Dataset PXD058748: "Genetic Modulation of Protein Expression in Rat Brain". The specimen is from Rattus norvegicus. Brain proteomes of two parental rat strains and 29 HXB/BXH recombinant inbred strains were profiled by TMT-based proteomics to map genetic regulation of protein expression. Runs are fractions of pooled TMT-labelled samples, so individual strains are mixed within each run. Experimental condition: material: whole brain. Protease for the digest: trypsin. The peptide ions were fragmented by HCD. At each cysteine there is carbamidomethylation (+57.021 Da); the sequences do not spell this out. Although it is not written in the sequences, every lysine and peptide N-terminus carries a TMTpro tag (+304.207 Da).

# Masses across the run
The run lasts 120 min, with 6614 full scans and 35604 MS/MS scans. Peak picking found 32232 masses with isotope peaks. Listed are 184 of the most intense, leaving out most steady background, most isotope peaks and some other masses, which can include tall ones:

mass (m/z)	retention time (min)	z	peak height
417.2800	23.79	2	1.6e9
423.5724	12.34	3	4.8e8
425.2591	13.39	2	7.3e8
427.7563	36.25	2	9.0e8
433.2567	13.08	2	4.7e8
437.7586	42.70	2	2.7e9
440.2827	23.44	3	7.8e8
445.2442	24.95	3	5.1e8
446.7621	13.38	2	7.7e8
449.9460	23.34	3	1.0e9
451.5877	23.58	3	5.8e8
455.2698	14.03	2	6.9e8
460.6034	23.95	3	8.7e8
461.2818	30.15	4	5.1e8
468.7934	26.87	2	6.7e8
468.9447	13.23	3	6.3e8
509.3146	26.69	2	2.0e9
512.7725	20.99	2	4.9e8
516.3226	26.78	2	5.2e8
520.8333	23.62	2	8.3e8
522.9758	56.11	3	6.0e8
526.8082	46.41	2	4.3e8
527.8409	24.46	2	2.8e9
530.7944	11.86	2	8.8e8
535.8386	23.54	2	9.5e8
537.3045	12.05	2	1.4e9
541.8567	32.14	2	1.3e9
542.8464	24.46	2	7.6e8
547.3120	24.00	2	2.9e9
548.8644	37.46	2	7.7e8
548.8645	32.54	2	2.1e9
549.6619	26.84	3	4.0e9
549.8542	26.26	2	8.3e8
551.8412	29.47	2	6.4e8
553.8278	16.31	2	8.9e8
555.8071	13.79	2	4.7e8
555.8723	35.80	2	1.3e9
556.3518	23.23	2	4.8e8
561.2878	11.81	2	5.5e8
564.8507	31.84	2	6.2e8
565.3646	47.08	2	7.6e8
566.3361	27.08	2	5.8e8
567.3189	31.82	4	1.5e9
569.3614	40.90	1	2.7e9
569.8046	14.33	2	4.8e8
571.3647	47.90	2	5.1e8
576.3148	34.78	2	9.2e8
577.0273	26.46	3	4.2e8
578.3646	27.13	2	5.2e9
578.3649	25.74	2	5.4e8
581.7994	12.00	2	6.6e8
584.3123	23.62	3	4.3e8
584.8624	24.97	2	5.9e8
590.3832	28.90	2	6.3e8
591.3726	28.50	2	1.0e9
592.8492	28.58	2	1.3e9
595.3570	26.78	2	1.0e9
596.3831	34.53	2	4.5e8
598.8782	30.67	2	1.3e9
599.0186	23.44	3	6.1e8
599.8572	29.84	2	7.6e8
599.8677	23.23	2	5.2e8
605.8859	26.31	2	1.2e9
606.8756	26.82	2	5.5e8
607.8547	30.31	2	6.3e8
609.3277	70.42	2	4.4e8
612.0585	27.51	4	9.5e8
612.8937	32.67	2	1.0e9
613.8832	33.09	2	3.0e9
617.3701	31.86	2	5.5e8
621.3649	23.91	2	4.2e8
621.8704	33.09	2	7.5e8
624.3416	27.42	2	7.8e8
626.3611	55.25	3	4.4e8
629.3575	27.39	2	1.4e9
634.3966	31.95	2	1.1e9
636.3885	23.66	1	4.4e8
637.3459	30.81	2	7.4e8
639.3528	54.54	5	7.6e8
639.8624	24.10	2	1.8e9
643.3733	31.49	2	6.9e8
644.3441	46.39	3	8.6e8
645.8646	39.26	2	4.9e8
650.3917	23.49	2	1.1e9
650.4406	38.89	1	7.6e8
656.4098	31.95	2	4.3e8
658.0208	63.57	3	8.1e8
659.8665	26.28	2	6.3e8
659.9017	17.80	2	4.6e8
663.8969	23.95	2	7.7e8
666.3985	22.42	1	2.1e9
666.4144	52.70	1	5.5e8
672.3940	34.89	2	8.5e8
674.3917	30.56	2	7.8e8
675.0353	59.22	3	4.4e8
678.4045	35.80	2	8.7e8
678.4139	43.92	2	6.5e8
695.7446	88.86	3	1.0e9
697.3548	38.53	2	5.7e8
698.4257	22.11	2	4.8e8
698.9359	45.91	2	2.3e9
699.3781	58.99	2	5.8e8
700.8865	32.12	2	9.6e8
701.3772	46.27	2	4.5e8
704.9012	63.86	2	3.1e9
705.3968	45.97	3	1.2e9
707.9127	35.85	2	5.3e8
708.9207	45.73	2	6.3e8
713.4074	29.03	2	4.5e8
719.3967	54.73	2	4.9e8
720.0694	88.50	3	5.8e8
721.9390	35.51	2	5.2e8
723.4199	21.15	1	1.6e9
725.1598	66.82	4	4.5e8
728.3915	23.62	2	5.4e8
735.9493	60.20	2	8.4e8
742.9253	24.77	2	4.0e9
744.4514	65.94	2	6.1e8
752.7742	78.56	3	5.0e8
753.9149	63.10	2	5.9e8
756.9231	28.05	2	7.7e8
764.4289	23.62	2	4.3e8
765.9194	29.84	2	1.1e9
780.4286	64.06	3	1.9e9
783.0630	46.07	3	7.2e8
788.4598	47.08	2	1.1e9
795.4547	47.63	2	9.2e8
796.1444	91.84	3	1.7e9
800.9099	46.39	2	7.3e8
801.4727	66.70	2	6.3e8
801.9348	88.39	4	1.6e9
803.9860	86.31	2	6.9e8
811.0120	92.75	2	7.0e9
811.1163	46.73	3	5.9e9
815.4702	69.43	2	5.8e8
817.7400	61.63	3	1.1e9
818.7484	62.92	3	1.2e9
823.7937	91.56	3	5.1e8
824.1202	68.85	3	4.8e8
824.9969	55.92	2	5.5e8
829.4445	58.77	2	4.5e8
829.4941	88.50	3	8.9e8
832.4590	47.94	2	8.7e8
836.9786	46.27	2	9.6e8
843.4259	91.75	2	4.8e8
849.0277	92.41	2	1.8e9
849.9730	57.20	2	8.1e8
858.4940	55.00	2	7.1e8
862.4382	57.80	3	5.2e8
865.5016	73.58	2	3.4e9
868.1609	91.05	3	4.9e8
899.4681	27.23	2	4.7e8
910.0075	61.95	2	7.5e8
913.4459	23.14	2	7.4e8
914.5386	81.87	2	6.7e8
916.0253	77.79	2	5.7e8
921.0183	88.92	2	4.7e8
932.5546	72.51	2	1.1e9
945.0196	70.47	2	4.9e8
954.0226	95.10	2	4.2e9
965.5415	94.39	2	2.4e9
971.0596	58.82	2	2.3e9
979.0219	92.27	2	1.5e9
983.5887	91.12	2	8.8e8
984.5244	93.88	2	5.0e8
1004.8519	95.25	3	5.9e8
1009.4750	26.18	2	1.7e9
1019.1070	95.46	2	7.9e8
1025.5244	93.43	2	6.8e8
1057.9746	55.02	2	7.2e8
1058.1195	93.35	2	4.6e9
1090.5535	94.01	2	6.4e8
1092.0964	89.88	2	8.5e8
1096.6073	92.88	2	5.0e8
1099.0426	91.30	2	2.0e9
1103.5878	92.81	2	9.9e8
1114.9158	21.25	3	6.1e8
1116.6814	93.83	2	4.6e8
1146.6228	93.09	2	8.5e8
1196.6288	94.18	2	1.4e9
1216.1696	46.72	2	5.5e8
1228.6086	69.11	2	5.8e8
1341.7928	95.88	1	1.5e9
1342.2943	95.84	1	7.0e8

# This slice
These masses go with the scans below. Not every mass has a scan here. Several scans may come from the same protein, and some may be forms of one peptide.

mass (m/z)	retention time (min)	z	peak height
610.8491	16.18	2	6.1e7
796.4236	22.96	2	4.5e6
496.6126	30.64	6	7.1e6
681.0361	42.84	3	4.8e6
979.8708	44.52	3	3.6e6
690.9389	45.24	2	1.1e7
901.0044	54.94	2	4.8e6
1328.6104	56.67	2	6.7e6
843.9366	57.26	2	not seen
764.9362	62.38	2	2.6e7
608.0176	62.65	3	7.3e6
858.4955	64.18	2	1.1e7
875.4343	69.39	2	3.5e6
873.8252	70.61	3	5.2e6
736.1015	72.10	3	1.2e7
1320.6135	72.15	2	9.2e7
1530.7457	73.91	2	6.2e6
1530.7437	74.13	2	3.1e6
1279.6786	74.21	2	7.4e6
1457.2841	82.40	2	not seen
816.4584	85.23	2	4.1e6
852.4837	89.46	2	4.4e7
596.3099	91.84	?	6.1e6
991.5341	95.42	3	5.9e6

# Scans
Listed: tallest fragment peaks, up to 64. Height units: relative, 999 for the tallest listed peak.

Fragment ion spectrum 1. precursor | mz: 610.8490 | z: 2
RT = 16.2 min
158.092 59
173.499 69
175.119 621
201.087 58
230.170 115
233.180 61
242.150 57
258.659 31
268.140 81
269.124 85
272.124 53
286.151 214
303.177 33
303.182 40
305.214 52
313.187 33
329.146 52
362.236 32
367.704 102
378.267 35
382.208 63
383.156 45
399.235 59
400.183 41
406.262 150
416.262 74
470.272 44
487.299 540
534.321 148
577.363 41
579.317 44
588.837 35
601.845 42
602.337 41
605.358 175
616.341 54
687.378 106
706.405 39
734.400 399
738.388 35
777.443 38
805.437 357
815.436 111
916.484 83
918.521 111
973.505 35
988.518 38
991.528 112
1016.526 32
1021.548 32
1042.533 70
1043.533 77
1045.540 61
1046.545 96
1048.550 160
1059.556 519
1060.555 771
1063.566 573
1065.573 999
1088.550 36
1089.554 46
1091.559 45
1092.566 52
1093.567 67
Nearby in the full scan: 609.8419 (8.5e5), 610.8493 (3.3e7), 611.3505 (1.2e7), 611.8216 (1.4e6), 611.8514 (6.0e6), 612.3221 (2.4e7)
Fragment annotation: y(1) 175.119, y(2) 303.177, y(3) 416.262, y(4) 487.299, y(5) 616.341, y(6) 687.378, y(7) 815.436, b(1) 406.262, b(2) 534.321, b(3) 605.358, b(4) 734.400, b(5) 805.437, b(6) 918.521, y(1)-NH3 158.092, y(2)-NH3 286.151, y(3)-NH3 399.235, y(4)-NH3 470.272, a(1) 378.267, a(3) 577.363, a(4) 706.405, a(5) 777.443, precursor-H2O²⁺ 601.845, precursor-NH3²⁺ 602.337, int(AEA) 272.124, int(ALQ) 313.187, int(QAE) 329.146, int(QAEA) 400.183, cleaved tag 305.214
Leading candidate: TQAEALQR (99%)

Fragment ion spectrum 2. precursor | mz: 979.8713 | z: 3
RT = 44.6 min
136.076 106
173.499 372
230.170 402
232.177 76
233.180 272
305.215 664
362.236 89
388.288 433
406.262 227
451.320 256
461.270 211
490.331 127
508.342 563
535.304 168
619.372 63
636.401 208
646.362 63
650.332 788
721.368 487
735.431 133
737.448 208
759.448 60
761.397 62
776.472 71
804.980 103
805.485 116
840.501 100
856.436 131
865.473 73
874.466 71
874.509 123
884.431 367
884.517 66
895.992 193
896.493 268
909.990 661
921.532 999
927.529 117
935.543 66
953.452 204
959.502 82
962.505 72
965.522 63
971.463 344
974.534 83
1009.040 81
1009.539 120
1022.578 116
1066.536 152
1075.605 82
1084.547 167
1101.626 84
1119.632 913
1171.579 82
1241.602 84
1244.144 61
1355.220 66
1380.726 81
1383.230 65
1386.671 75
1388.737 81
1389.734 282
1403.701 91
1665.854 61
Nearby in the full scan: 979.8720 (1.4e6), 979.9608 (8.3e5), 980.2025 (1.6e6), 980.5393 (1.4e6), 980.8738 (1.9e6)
Fragment annotation: y(1) 451.320, y(2) 508.342, y(3) 636.401, y(4) 737.448, y(6) 921.532, y(6)²⁺ 461.270, y(7) 1022.578, y(8) 1119.632, y(9)²⁺ 776.472, y(10)²⁺ 804.980, y(11)²⁺ 840.501, y(13)²⁺ 927.529, b(1) 406.262, b(2) 535.304, b(3) 650.332, b(4) 721.368, b(5) 884.431, b(6) 971.463, b(7) 1084.547, b(8) 1171.579, b(11) 1386.671, b(12)²⁺ 909.990, b(14)²⁺ 1009.040, b(19)²⁺ 1244.144, y(2)-H2O 490.331, y(3)-NH3 619.372, y(8)-H2O 1101.626, b(6)-H2O 953.452, b(7)-H2O 1066.536, a(5) 856.436, immonium Y 136.076, cleaved tag 305.215, y(10)²⁺ iso1 805.485, b(14)²⁺ iso1 1009.539
Leading candidate: TEDAYSISSAGKPTPSTQGK (99%)

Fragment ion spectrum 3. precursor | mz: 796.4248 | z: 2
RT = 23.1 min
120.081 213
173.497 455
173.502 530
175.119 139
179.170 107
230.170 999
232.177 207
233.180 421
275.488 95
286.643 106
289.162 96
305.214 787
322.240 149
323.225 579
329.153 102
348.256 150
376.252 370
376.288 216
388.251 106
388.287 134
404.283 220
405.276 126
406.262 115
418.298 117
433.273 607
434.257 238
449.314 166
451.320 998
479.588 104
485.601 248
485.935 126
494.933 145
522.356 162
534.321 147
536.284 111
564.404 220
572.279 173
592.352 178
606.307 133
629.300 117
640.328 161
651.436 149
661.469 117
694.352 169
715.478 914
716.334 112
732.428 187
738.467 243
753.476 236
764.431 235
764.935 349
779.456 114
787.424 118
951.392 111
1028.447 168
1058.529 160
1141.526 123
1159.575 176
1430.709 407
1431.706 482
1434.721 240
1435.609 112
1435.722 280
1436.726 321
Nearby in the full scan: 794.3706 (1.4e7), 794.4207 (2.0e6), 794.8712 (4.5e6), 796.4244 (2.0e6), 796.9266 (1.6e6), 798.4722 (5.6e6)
Fragment annotation: y(1) 451.320, y(2) 564.404, y(3) 651.436, y(4) 738.467, y(6) 1058.529, y(7) 1159.575, b(1) 433.273, b(2) 534.321, b(3) 694.352, b(6) 1028.447, b(7) 1141.526, a(1) 405.276, precursor-H2O²⁺ 787.424, cleaved tag 305.214
Leading candidate: QTCCSSLK (99%)

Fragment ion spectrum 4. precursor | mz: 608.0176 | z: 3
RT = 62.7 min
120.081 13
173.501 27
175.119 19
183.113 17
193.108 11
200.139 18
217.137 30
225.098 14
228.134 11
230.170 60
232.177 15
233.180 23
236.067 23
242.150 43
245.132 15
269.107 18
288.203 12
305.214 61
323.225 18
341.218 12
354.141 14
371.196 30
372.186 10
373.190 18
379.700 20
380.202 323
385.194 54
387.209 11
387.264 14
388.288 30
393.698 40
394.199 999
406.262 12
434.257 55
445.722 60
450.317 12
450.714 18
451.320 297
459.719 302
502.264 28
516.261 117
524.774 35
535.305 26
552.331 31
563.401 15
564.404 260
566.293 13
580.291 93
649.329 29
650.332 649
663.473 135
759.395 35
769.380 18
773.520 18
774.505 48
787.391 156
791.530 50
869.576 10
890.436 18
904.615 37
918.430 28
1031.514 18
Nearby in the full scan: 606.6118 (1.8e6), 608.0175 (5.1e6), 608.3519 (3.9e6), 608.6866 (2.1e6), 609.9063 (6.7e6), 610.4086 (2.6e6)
Fragment annotation: y(1) 451.320, y(2) 564.404, y(3) 663.473, y(4) 791.530, y(5) 904.615, b(1) 434.257, b(2) 535.305, b(3) 650.332, b(4) 787.391, b(4)²⁺ 394.199, b(5) 918.430, b(5)²⁺ 459.719, b(6) 1031.514, b(6)²⁺ 516.261, b(7)²⁺ 580.291, y(4)-H2O 773.520, y(4)-NH3 774.505, b(4)-H2O 769.380, b(4)-H2O²⁺ 385.194, b(5)-H2O²⁺ 450.714, a(1) 406.262, a(4) 759.395, a(5) 890.436, int(QV-CO) 200.139, int(ML-CO) 217.137, int(QV) 228.134, int(LQ) 242.150, int(ML) 245.132, int(HM) 269.107, int(LQV) 341.218, int(TDH) 354.141, int(MLQ) 373.190, cleaved tag 305.214
Leading candidate: ETDHMLQVLK (99%)

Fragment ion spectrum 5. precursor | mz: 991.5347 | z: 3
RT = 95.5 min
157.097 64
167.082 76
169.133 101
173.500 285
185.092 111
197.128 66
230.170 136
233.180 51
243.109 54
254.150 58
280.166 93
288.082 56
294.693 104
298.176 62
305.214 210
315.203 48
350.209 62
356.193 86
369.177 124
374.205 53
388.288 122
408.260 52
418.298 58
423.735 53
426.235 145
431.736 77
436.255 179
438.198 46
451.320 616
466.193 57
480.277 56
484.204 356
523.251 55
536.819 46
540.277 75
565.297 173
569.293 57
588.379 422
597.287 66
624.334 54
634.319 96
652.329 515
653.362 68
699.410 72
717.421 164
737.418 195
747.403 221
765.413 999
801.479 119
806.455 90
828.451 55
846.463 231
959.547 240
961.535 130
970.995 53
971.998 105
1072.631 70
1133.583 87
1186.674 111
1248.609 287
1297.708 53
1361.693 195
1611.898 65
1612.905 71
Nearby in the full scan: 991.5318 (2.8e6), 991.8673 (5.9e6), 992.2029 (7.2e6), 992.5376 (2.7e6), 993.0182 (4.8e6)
Fragment annotation: y(1) 451.320, y(2) 588.379, y(2)²⁺ 294.693, y(3) 717.421, y(4) 846.463, y(4)²⁺ 423.735, y(5) 959.547, y(5)²⁺ 480.277, y(6) 1072.631, y(6)²⁺ 536.819, y(7) 1186.674, y(11) 1611.898, y(11)²⁺ 806.455, b(1) 436.255, b(2) 565.297, b(3) 652.329, b(4) 765.413, b(6) 961.535, b(8) 1133.583, b(9) 1248.609, b(10) 1361.693, y(3)-H2O 699.410, y(3)-H2O²⁺ 350.209, y(4)-H2O 828.451, y(8)-NH3 1297.708, b(3)-H2O 634.319, b(4)-H2O 747.403, a(1) 408.260, a(3) 624.334, a(4) 737.418, int(VG) 157.097, int(PS-H2O) 167.082, int(PV-CO) 169.133, int(PS) 185.092, int(PV) 197.128, int(QN) 243.109, int(PVG) 254.150, int(SLP-H2O) 280.166, int(GDD) 288.082, int(SLP) 298.176, int(LQN) 356.193, int(PVGD) 369.177, int(PSLQ) 426.235, int(PVGDD) 484.204, int(PSLQN) 540.277, int(PVGDDL) 597.287, int(PSLQNL) 653.362, cleaved tag 305.214, y(11) iso1 1612.905
Leading candidate: MESLPVGDDLPSLQNLLEEHK (99%)

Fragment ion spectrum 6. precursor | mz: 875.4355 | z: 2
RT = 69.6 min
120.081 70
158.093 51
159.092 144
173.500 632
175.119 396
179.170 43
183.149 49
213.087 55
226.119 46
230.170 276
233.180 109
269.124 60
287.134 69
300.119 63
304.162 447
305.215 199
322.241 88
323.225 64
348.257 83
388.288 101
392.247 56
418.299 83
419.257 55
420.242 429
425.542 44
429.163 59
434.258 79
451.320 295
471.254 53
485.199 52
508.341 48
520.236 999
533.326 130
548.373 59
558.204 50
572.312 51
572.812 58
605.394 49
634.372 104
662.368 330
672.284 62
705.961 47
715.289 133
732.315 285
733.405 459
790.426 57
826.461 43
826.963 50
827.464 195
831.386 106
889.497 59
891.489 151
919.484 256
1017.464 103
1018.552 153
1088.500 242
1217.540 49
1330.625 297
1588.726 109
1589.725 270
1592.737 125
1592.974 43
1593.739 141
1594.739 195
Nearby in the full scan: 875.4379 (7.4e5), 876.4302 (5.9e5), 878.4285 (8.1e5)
Fragment annotation: y(1) 175.119, y(2) 304.162, y(4) 520.236, y(6) 732.315, y(7) 831.386, y(8) 1017.464, y(9) 1088.500, y(10) 1217.540, y(11) 1330.625, b(1) 420.242, b(2) 533.326, b(3) 662.368, b(4) 733.405, b(5) 919.484, b(6) 1018.552, y(1)-NH3 158.093, y(2)-NH3 287.134, y(6)-NH3 715.289, a(1) 392.247, a(3) 634.372, a(5) 891.489, int(PD) 213.087, int(PDS) 300.119, int(PDSE) 429.163, int(PDSEE) 558.204, immonium W 159.092, cleaved tag 305.215
Leading candidate: DLEAWVPDSEER (99%)

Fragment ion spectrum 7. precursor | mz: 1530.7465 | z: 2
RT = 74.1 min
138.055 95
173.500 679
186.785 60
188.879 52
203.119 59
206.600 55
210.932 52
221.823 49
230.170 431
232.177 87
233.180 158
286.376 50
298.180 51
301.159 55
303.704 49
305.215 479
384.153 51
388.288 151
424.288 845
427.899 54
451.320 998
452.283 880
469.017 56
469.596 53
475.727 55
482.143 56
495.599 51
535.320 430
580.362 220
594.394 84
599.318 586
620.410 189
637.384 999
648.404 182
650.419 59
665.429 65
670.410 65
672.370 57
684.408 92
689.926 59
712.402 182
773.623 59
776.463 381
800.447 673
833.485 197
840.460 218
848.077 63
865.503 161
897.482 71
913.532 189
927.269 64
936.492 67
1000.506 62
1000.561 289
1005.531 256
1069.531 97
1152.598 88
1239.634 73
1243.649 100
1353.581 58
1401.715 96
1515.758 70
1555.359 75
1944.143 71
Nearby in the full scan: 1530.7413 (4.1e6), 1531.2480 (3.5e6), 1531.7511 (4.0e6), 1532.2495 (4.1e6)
Fragment annotation: y(1) 451.320, y(2) 580.362, y(3) 637.384, y(4) 800.447, y(5) 913.532, y(6) 1000.561, y(9) 1243.649, y(11) 1401.715, y(12) 1515.758, b(1) 452.283, b(2) 599.318, b(3) 712.402, b(4) 840.460, b(5) 897.482, b(7) 1069.531, b(2)-CH4SO 535.320, b(3)-CH4SO 648.404, b(4)-CH4SO 776.463, b(5)-CH4SO 833.485, b(6)-H2O 936.492, b(7)-CH4SO 1005.531, b(8)-CH4SO 1152.598, b(9)-CH4SO 1239.634, a(1) 424.288, a(3) 684.408, cleaved tag 305.215
Leading candidate: FM(+15.99)IQGGDFSNQNGTGGESIYGEK (99%)

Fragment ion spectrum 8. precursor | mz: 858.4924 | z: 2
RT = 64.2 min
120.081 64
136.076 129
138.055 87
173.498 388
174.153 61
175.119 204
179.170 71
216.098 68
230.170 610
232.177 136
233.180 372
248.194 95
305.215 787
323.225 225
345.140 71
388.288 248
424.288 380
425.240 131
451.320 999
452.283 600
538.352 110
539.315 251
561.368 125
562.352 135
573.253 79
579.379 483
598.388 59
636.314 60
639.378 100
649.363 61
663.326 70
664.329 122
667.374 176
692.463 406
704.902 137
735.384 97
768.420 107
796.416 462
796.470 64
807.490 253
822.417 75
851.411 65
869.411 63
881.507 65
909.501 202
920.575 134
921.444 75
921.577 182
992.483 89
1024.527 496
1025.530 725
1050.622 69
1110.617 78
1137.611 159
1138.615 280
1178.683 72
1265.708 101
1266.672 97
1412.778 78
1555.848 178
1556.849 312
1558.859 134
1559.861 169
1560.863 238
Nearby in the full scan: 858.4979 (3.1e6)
Fragment annotation: y(1) 451.320, y(2) 579.379, y(3) 692.463, y(4) 807.490, y(5) 920.575, b(1) 452.283, b(2) 539.315, b(3) 667.374, b(4) 796.416, b(5) 909.501, b(6) 1024.527, b(7) 1137.611, y(2)-H2O 561.368, y(2)-NH3 562.352, b(3)-H2O 649.363, a(1) 424.288, a(3) 639.378, a(4) 768.420, a(5) 881.507, int(SQ) 216.098, int(SQE) 345.140, immonium F 120.081, cleaved tag 305.215
Leading candidate: FSQEIDIQK (99%)

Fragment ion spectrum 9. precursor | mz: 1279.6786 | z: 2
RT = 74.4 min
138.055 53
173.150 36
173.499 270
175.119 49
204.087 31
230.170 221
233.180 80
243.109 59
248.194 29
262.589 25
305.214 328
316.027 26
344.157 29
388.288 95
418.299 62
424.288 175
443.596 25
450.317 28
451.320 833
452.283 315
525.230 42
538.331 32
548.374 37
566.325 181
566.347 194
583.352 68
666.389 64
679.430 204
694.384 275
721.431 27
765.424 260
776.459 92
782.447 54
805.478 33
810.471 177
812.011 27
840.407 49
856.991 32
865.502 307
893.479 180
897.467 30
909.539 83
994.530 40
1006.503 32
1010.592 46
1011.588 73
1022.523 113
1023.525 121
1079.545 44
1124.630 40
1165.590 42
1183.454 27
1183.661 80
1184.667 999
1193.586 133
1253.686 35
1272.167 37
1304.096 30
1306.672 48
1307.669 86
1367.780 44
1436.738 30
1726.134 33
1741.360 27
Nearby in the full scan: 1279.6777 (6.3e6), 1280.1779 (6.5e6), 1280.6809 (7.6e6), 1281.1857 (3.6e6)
Fragment annotation: y(1) 451.320, y(2) 566.347, y(3) 679.430, y(4) 810.471, y(5) 909.539, y(6) 1010.592, y(7) 1124.630, y(13)²⁺ 897.467, b(1) 452.283, b(2) 566.325, b(3) 694.384, b(4) 765.424, b(5) 893.479, b(6) 1022.523, b(7) 1079.545, b(8) 1193.586, b(9) 1306.672, a(1) 424.288, a(2) 538.331, a(3) 666.389, a(6) 994.530, a(8) 1165.590, int(NQ) 243.109, int(QNT) 344.157, cleaved tag 305.214, b(6) iso1 1023.525
Leading candidate: FNQAQEGNIQNTVMLDK (99%)

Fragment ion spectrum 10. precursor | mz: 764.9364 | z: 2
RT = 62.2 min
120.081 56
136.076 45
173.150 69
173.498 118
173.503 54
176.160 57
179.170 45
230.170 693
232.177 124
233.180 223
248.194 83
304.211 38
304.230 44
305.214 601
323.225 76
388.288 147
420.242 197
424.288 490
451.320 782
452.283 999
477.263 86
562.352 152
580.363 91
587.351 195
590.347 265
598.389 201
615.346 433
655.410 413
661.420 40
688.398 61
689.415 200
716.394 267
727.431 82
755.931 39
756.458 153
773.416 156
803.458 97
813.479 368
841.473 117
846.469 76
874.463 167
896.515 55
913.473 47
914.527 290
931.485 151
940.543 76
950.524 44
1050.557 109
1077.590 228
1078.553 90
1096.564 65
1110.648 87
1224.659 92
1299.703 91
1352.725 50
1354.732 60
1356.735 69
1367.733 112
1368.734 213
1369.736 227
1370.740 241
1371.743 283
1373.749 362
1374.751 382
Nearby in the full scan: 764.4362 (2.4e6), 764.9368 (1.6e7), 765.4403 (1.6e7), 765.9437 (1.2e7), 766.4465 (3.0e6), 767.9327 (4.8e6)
Fragment annotation: y(1) 451.320, y(2) 598.389, y(3) 655.410, y(4) 756.458, y(5) 813.479, y(6) 914.527, y(7) 1077.590, b(1) 452.283, b(2) 615.346, b(3) 716.394, b(4) 773.416, b(5) 874.463, b(6) 931.485, b(7) 1078.553, y(6)-H2O 896.515, b(6)-H2O 913.473, a(1) 424.288, a(2) 587.351, a(3) 688.398, a(5) 846.469, a(7) 1050.557, precursor-H2O²⁺ 755.931, immonium F 120.081, immonium Y 136.076, cleaved tag 305.214
Leading candidate: FYTGTGFK (99%)

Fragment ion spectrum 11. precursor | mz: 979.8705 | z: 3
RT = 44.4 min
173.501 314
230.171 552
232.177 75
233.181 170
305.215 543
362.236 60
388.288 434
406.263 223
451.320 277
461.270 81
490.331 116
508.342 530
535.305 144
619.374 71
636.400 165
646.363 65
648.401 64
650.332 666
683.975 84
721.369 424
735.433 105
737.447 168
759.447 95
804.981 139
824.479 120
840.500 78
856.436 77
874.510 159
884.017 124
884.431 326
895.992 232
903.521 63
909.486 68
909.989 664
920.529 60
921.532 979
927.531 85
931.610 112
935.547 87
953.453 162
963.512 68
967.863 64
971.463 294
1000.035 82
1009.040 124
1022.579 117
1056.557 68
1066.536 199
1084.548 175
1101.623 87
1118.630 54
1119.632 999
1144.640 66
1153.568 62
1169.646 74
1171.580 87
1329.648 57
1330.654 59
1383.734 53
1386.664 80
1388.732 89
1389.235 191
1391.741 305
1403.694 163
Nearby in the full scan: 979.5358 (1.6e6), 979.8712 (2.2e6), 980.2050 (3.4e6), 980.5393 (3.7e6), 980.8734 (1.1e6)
The same precursor as scan 2 and at about the same time. Recurring here: that scan's y(4), y(6), y(6)²⁺, y(7), y(8), y(10)²⁺, y(11)²⁺ and y(13)²⁺.
Fragment annotation: y(1) 451.320, y(2) 508.342, y(3) 636.400, y(4) 737.447, y(5) 824.479, y(6) 921.532, y(6)²⁺ 461.270, y(7) 1022.579, y(8) 1119.632, y(10)²⁺ 804.981, y(11)²⁺ 840.500, y(12)²⁺ 884.017, y(13)²⁺ 927.531, y(17)²⁺ 1144.640, b(1) 406.263, b(2) 535.305, b(3) 650.332, b(4) 721.369, b(5) 884.431, b(6) 971.463, b(7) 1084.548, b(8) 1171.580, b(10) 1329.648, b(11) 1386.664, b(12)²⁺ 909.989, b(14)²⁺ 1009.040, y(2)-H2O 490.331, y(3)-NH3 619.374, y(6)-H2O 903.521, y(8)-H2O 1101.623, b(6)-H2O 953.453, b(7)-H2O 1066.536, b(8)-H2O 1153.568, b(14)-H2O²⁺ 1000.035, a(5) 856.436, a(7) 1056.557, int(SAGK) 648.401, cleaved tag 305.215, b(10) iso1 1330.654
Leading candidate: TEDAYSISSAGKPTPSTQGK (99%)

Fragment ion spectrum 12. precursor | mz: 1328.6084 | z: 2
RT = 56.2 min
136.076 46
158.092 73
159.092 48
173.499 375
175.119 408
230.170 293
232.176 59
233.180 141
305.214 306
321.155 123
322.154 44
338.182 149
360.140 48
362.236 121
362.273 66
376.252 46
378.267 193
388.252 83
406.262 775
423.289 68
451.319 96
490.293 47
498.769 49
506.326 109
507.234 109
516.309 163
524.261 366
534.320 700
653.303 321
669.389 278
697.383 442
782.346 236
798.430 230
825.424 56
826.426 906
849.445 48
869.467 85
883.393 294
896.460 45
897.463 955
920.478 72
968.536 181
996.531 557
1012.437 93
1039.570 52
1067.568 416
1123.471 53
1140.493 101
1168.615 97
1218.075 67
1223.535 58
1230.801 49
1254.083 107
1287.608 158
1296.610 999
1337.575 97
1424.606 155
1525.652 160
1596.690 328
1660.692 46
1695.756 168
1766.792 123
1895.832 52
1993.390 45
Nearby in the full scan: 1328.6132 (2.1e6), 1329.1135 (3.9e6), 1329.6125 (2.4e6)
Fragment annotation: y(1) 175.119, y(2) 338.182, y(3) 524.261, y(4) 653.303, y(5) 782.346, y(6) 883.393, y(7) 1012.437, y(8) 1140.493, y(13) 1660.692, b(1) 406.262, b(2) 534.320, b(3) 697.383, b(4) 826.426, b(5) 897.463, b(6) 996.531, b(7) 1067.568, b(8) 1168.615, y(1)-NH3 158.092, y(2)-NH3 321.155, y(3)-NH3 507.234, y(8)-NH3 1123.471, y(9)-CH4SO 1223.535, y(10)-CH4SO 1337.575, y(11)-CH4SO 1424.606, y(12)-CH4SO 1525.652, y(13)-CH4SO 1596.690, y(14)-CH4SO 1695.756, y(15)-CH4SO 1766.792, y(16)-CH4SO 1895.832, b(2)-H2O 516.309, a(1) 378.267, a(2) 506.326, a(3) 669.389, a(4) 798.430, a(5) 869.467, a(6) 968.536, a(7) 1039.570, precursor-CH4SO²⁺ 1296.610, int(ETE) 360.140, immonium Y 136.076, immonium W 159.092, cleaved tag 305.214
Leading candidate: TQYEAVATSNM(+15.99)QETEEWYR (99%)

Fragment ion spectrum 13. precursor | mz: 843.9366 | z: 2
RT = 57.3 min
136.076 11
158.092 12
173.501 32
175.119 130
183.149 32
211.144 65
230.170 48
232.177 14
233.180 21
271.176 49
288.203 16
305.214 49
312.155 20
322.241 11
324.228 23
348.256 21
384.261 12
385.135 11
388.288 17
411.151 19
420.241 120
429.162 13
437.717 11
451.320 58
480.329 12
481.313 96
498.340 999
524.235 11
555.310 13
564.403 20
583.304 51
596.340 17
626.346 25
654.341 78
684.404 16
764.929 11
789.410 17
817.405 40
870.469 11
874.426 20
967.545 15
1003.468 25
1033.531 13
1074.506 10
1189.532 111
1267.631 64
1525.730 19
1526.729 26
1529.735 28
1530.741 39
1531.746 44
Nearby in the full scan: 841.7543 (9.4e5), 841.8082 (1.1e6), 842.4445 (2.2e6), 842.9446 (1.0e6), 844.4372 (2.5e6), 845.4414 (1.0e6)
Fragment annotation: y(1) 175.119, y(2) 288.203, y(4) 498.340, y(6) 684.404, y(8) 870.469, y(9) 1033.531, y(11) 1267.631, b(1) 420.241, b(2) 583.304, b(3) 654.341, b(4) 817.405, b(5) 874.426, b(6) 1003.468, b(7) 1074.506, b(8) 1189.532, y(1)-NH3 158.092, y(2)-NH3 271.176, y(3)-NH3 384.261, y(4)-H2O 480.329, y(4)-NH3 481.313, y(5)-NH3 596.340, a(2) 555.310, a(3) 626.346, a(4) 789.410, int(PL-CO) 183.149, int(PL) 211.144, int(PLI) 324.228, immonium Y 136.076, cleaved tag 305.214
Leading candidate: DYAYGEADPLIR (99%)

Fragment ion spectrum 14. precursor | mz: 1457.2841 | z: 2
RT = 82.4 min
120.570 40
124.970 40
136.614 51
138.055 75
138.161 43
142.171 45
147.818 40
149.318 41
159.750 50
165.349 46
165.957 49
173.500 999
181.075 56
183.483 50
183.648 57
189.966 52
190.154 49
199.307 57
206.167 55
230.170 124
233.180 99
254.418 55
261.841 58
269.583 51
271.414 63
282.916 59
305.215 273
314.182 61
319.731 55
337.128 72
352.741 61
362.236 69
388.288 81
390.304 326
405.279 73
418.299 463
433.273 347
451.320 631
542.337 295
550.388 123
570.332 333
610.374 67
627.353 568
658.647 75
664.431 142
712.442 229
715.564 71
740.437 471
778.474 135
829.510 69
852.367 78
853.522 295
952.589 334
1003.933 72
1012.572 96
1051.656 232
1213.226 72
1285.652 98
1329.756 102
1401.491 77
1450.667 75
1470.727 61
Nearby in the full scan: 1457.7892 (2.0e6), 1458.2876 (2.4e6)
Fragment annotation: y(1) 451.320, y(2) 550.388, y(3) 664.431, y(4) 778.474, y(6) 1012.572, b(1) 362.236, b(2) 433.273, b(3) 570.332, b(4) 627.353, b(5) 740.437, b(6) 853.522, b(7) 952.589, b(8) 1051.656, b(10) 1329.756, a(2) 405.279, a(3) 542.337, a(5) 712.442, cleaved tag 305.215
Leading candidate: GAHGIIVVYDVTDQESFNNVK (99%)

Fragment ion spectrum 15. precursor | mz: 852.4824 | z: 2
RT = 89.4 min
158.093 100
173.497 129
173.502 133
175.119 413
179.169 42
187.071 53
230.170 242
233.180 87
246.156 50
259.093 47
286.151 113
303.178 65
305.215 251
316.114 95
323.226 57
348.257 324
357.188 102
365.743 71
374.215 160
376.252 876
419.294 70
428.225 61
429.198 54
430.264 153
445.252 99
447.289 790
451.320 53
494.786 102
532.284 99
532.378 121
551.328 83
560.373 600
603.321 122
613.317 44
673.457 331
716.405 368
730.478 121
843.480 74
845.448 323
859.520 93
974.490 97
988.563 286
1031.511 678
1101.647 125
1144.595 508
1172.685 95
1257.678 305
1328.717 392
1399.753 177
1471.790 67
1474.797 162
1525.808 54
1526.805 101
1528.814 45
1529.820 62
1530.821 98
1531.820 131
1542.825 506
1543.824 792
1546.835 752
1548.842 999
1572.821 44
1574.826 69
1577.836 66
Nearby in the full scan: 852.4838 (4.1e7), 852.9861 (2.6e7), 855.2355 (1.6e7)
Fragment annotation: y(1) 175.119, y(2) 246.156, y(3) 303.178, y(4) 374.215, y(5) 445.252, y(6) 532.284, y(7) 603.321, y(8) 716.405, y(9) 845.448, y(10) 974.490, y(11) 1031.511, y(12) 1144.595, y(13) 1257.678, y(14) 1328.717, b(1) 376.252, b(2) 447.289, b(3) 560.373, b(4) 673.457, b(5) 730.478, b(6) 859.520, b(7) 988.563, b(8) 1101.647, b(9) 1172.685, y(1)-NH3 158.093, y(3)-NH3 286.151, y(4)-NH3 357.188, y(5)-NH3 428.225, a(1) 348.257, a(2) 419.294, a(3) 532.378, precursor-H2O²⁺ 843.480, int(GE) 187.071, int(EE) 259.093, int(GEE) 316.114, int(LGEE) 429.198, cleaved tag 305.215
Leading candidate: AALLGEELASAAGAR (99%)

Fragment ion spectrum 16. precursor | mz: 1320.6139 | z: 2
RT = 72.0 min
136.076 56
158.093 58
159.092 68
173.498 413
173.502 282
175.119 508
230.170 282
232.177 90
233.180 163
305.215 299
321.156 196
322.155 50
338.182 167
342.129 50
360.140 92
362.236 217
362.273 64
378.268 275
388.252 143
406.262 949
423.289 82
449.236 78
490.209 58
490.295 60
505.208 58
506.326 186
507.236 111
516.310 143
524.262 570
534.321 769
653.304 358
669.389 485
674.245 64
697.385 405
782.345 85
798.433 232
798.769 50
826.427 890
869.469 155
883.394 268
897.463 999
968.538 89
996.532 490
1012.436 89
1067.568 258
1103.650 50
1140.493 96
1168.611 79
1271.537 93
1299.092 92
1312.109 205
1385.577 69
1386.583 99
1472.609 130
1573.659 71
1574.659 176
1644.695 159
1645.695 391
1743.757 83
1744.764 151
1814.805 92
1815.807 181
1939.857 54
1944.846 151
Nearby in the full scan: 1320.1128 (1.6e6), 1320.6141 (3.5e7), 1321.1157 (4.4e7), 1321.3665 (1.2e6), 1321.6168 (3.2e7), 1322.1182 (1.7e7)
Relative to scan 12, this peptide measures about 15.99 Da lighter. Shared peaks include that scan's y(1), y(2), y(3), y(4), y(5), y(6), y(7) and y(8). Shifted by that mass: scan 12's y(13) to 1644.695.
Fragment annotation: y(1) 175.119, y(2) 338.182, y(3) 524.262, y(4) 653.304, y(5) 782.345, y(6) 883.394, y(7) 1012.436, y(8) 1140.493, y(9) 1271.537, y(10) 1385.577, y(11) 1472.609, y(12) 1573.659, y(13) 1644.695, y(14) 1743.757, y(15) 1814.805, b(1) 406.262, b(2) 534.321, b(3) 697.385, b(4) 826.427, b(5) 897.463, b(6) 996.532, b(7) 1067.568, b(8) 1168.611, y(1)-NH3 158.093, y(2)-NH3 321.156, y(3)-NH3 507.236, b(2)-H2O 516.310, a(1) 378.268, a(2) 506.326, a(3) 669.389, a(4) 798.433, a(5) 869.469, a(6) 968.538, precursor-NH3²⁺ 1312.109, int(ETE-H2O) 342.129, int(ETE) 360.140, immonium Y 136.076, immonium W 159.092, cleaved tag 305.215, y(10) iso1 1386.583, y(14) iso1 1744.764, y(15) iso1 1815.807
Leading candidate: TQYEAVATSNMQETEEWYR (99%)

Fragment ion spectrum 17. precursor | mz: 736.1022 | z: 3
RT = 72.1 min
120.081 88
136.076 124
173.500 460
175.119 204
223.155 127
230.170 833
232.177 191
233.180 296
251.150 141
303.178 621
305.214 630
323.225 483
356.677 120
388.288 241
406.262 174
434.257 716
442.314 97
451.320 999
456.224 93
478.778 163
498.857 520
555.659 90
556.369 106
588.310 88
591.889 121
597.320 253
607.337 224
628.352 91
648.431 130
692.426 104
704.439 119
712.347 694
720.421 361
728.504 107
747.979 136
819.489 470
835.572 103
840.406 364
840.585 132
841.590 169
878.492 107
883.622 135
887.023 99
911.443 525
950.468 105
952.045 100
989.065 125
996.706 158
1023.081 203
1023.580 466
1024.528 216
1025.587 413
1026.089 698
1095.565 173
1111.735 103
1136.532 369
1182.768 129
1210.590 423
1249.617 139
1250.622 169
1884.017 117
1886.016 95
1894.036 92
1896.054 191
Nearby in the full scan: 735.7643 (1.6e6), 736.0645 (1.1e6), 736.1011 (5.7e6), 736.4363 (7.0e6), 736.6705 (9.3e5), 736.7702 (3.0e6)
Fragment annotation: y(1) 451.320, y(2) 883.622, y(2)²⁺ 442.314, y(3) 996.706, y(3)²⁺ 498.857, y(4) 1111.735, y(4)²⁺ 556.369, y(5) 1182.768, y(5)²⁺ 591.889, y(6)²⁺ 648.431, y(8)²⁺ 747.979, y(10)²⁺ 887.023, b(1) 434.257, b(2) 597.320, b(3) 712.347, b(4) 840.406, b(5) 911.443, b(6) 1024.528, b(7) 1095.565, b(8) 1210.590, b(10)²⁺ 878.492, a(1) 406.262, immonium Y 136.076, cleaved tag 305.214
Leading candidate: EYDQALADLKK (99%)

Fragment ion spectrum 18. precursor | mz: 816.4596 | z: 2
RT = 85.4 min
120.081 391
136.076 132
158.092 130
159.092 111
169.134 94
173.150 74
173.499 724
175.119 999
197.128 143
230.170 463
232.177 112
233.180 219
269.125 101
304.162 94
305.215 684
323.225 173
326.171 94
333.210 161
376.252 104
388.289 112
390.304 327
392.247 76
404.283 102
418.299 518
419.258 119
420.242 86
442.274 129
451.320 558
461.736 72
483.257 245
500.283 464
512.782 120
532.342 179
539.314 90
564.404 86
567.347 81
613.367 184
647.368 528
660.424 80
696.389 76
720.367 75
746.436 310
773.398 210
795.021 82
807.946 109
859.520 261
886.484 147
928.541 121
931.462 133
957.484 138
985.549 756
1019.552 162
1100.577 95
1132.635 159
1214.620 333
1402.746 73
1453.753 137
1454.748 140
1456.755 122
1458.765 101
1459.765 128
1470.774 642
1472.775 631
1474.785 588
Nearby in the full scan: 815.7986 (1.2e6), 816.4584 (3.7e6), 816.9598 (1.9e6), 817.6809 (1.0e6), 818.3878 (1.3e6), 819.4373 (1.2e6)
Fragment annotation: y(1) 175.119, y(2) 304.162, y(4) 500.283, y(5) 613.367, y(6) 773.398, y(7) 886.484, y(8) 985.549, y(9) 1100.577, y(10) 1214.620, b(1) 418.299, b(2) 532.342, b(3) 647.368, b(4) 746.436, b(5) 859.520, b(6) 1019.552, b(7) 1132.635, y(1)-NH3 158.092, y(4)-NH3 483.257, a(1) 390.304, precursor-NH3²⁺ 807.946, int(PV-CO) 169.134, int(PV) 197.128, int(PVE) 326.171, cleaved tag 305.215
Leading candidate: INDVICLPVER (99%)

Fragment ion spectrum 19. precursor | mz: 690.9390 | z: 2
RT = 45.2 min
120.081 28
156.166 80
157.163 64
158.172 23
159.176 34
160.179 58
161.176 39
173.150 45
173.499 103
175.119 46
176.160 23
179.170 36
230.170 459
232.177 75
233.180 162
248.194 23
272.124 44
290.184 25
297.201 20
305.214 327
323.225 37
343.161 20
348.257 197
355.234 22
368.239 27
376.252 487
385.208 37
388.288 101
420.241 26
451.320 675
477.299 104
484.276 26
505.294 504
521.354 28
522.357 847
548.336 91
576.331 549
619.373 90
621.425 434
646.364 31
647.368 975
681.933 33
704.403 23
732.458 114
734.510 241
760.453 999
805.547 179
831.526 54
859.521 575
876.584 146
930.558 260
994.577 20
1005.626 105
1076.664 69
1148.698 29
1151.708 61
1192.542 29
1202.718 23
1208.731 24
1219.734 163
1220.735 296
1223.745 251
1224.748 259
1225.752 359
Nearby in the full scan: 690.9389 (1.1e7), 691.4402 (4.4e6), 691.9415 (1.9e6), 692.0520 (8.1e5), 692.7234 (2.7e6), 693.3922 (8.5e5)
Fragment annotation: y(1) 451.320, y(2) 522.357, y(3) 621.425, y(4) 734.510, y(5) 805.547, y(6) 876.584, y(7) 1005.626, b(1) 376.252, b(2) 505.294, b(3) 576.331, b(4) 647.368, b(5) 760.453, b(6) 859.521, b(7) 930.558, a(1) 348.257, a(2) 477.299, a(3) 548.336, a(4) 619.373, a(5) 732.458, a(6) 831.526, precursor-H2O²⁺ 681.933, int(EAA) 272.124, int(AALV) 355.234, int(EAAL) 385.208, cleaved tag 305.214
Leading candidate: AEAALVAK (99%)

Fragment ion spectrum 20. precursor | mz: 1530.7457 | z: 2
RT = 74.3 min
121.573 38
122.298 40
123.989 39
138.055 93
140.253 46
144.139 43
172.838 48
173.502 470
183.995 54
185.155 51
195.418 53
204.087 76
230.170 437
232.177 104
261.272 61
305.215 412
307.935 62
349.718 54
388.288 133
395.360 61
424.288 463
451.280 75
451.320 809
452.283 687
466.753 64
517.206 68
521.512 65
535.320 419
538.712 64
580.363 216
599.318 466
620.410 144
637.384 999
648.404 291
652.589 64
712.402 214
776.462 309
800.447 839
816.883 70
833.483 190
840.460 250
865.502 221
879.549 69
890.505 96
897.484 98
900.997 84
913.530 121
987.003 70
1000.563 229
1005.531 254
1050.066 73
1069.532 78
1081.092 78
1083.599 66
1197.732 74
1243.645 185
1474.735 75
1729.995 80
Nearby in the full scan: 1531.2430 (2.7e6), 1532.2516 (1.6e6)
The same precursor as scan 7 and at about the same time. The peaks in common include scan 7's b(7), y(1), y(2), y(3), y(4), y(5), y(6) and y(9).
Fragment annotation: y(1) 451.320, y(2) 580.363, y(3) 637.384, y(4) 800.447, y(5) 913.530, y(6) 1000.563, y(9) 1243.645, b(1) 452.283, b(2) 599.318, b(3) 712.402, b(4) 840.460, b(5) 897.484, b(7) 1069.532, b(2)-CH4SO 535.320, b(3)-CH4SO 648.404, b(4)-CH4SO 776.462, b(5)-CH4SO 833.483, b(6)-CH4SO 890.505, b(7)-CH4SO 1005.531, a(1) 424.288, cleaved tag 305.215
Leading candidate: FM(+15.99)IQGGDFSNQNGTGGESIYGEK (99%)

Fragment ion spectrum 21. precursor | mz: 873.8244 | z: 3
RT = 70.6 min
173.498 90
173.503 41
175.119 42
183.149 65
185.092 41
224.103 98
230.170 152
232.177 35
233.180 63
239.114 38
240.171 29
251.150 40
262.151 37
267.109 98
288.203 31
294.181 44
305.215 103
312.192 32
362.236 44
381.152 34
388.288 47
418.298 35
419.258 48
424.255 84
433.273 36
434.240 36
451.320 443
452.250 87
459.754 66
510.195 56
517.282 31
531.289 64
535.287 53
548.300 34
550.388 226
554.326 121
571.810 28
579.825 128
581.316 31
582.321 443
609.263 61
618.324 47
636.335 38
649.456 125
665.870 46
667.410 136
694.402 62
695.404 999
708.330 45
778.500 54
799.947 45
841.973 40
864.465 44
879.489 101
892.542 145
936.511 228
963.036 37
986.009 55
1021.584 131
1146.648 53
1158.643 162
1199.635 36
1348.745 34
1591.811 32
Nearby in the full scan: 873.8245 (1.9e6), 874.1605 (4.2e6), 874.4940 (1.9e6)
Fragment annotation: y(1) 451.320, y(2) 550.388, y(3) 649.456, y(4) 778.500, y(5) 892.542, y(6) 1021.584, y(7) 1158.643, y(7)²⁺ 579.825, y(15)²⁺ 963.036, b(1) 362.236, b(2) 419.258, b(3) 582.321, b(4) 695.404, b(6) 879.489, b(7) 936.511, b(9) 1146.648, b(11) 1348.745, b(13)²⁺ 799.947, b(14)²⁺ 864.465, b(16)²⁺ 986.009, a(3) 554.326, a(4) 667.410, int(PS) 185.092, int(HE-CO) 239.114, int(IH) 251.150, int(HE) 267.109, int(PIT-H2O) 294.181, int(PIT) 312.192, int(HEN) 381.152, int(PSGPI) 452.250, int(HENE) 510.195, cleaved tag 305.215
Leading candidate: GGYIPSGPITTIHENEVVK (99%)

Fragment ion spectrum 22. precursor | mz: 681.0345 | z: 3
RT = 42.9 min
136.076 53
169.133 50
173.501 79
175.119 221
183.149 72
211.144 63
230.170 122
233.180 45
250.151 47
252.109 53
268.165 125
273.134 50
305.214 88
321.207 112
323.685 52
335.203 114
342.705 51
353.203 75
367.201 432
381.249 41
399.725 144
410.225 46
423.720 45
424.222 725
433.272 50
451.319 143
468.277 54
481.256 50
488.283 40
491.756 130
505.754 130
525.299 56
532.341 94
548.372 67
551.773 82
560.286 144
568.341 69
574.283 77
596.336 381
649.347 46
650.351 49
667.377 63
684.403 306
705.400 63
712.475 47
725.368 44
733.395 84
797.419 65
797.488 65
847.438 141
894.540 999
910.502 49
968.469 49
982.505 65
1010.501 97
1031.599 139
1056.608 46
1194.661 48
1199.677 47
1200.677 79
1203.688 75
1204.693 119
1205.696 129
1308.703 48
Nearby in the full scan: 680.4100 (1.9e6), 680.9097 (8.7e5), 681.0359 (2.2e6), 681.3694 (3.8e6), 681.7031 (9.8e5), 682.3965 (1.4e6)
Fragment annotation: y(1) 175.119, y(4) 488.283, y(6) 684.403, y(6)²⁺ 342.705, y(7) 797.488, y(8) 894.540, y(9) 1031.599, y(10) 1194.661, y(11) 1308.703, b(1) 468.277, b(2) 525.299, b(3) 596.336, b(4) 733.395, b(4)²⁺ 367.201, b(5) 847.438, b(5)²⁺ 424.222, b(6) 1010.501, b(6)²⁺ 505.754, b(7)²⁺ 574.283, y(6)-NH3 667.377, a(3) 568.341, a(4) 705.400, a(6) 982.505, int(PL-CO) 183.149, int(PL) 211.144, int(HN) 252.109, int(PVA) 268.165, int(LPVA) 381.249, immonium Y 136.076, cleaved tag 305.214
Leading candidate: YGAHNYHPLPVALER (99%)

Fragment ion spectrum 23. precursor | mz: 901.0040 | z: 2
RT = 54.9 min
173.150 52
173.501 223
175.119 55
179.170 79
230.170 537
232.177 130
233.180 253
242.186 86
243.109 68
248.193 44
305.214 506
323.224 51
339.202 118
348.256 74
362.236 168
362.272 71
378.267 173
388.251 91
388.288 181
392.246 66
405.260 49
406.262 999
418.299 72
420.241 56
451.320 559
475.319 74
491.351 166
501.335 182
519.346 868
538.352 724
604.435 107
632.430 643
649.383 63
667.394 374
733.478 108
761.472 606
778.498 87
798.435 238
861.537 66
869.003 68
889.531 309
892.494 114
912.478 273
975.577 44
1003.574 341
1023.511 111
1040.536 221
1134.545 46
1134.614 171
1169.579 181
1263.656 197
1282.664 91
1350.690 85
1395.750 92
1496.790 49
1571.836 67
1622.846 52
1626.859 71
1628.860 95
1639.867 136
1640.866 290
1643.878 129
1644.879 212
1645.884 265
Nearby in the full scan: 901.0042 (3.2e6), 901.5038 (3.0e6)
Fragment annotation: y(1) 451.320, y(2) 538.352, y(3) 667.394, y(4) 798.435, y(5) 912.478, y(6) 1040.536, y(7) 1169.579, y(8) 1282.664, y(9) 1395.750, b(1) 406.262, b(2) 519.346, b(3) 632.430, b(4) 761.472, b(5) 889.531, b(6) 1003.574, b(7) 1134.614, b(8) 1263.656, b(9) 1350.690, y(3)-H2O 649.383, y(6)-NH3 1023.511, b(2)-H2O 501.335, a(1) 378.267, a(2) 491.351, a(3) 604.435, a(4) 733.478, a(5) 861.537, a(6) 975.577, precursor-NH3²⁺ 892.494, int(QN) 243.109, cleaved tag 305.214
Leading candidate: TLLEQNMESK (99%)

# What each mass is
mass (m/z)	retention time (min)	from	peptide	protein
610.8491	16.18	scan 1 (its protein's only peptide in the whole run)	TQAEALQR	Irgq (rests on one peptide)
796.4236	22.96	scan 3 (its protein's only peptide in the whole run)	QTCCSSLK	Itga1 (rests on one peptide)
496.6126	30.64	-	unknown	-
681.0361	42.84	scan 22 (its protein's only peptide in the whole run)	YGAHNYHPLPVALER	Oat (rests on one peptide)
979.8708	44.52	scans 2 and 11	TEDAYSISSAGKPTPSTQGK	Ccdc88a
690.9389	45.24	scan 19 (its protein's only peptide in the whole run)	AEAALVAK	Clip3 (rests on one peptide)
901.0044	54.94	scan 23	TLLEQNMESK	Ccdc88a
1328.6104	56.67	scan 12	TQYEAVATSNM(+15.99)QETEEWYR	Gfap
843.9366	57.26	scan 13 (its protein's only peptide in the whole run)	DYAYGEADPLIR	Ttll12 (rests on one peptide)
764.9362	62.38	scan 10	FYTGTGFK	Atp6v0a1
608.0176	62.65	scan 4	ETDHMLQVLK	Utrn
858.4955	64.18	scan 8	FSQEIDIQK	Utrn
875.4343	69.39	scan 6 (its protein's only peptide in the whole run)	DLEAWVPDSEER	Ccdc97 (rests on one peptide)
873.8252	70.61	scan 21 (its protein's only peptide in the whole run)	GGYIPSGPITTIHENEVVK	Wwc2 (rests on one peptide)
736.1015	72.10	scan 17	EYDQALADLKK	Ppid
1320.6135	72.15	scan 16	TQYEAVATSNMQETEEWYR	Gfap
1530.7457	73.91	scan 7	FM(+15.99)IQGGDFSNQNGTGGESIYGEK	Ppid
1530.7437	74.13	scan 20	FM(+15.99)IQGGDFSNQNGTGGESIYGEK	Ppid
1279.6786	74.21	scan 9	FNQAQEGNIQNTVMLDK	Stat1
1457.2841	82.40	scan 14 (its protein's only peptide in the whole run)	GAHGIIVVYDVTDQESFNNVK	Rab1A (rests on one peptide)
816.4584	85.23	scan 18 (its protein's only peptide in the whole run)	INDVICLPVER	Bbs7 (rests on one peptide)
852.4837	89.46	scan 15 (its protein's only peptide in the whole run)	AALLGEELASAAGAR	Calcoco1 (rests on one peptide)
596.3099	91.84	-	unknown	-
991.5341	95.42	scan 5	MESLPVGDDLPSLQNLLEEHK	Utrn

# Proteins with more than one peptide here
- Scans 2, 11 and 23: 2 peptides of Coiled coil domain containing 88A (Ccdc88a, A0ABK0LW68). These scans cover residues 1340-1349 and 1763-1782 of its 2016 residues.
- Scans 4, 5 and 8: 3 peptides of Utrophin (Utrn, G3V7L1). These scans cover residues 444-464, 1109-1117 and 1341-1350 of its 3419 residues.
- Scans 7, 17 and 20: 2 peptides of Peptidyl-prolyl cis-trans isomerase D (Ppid, Q6DGG0). These scans cover residues 80-102 and 322-332 of its 370 residues.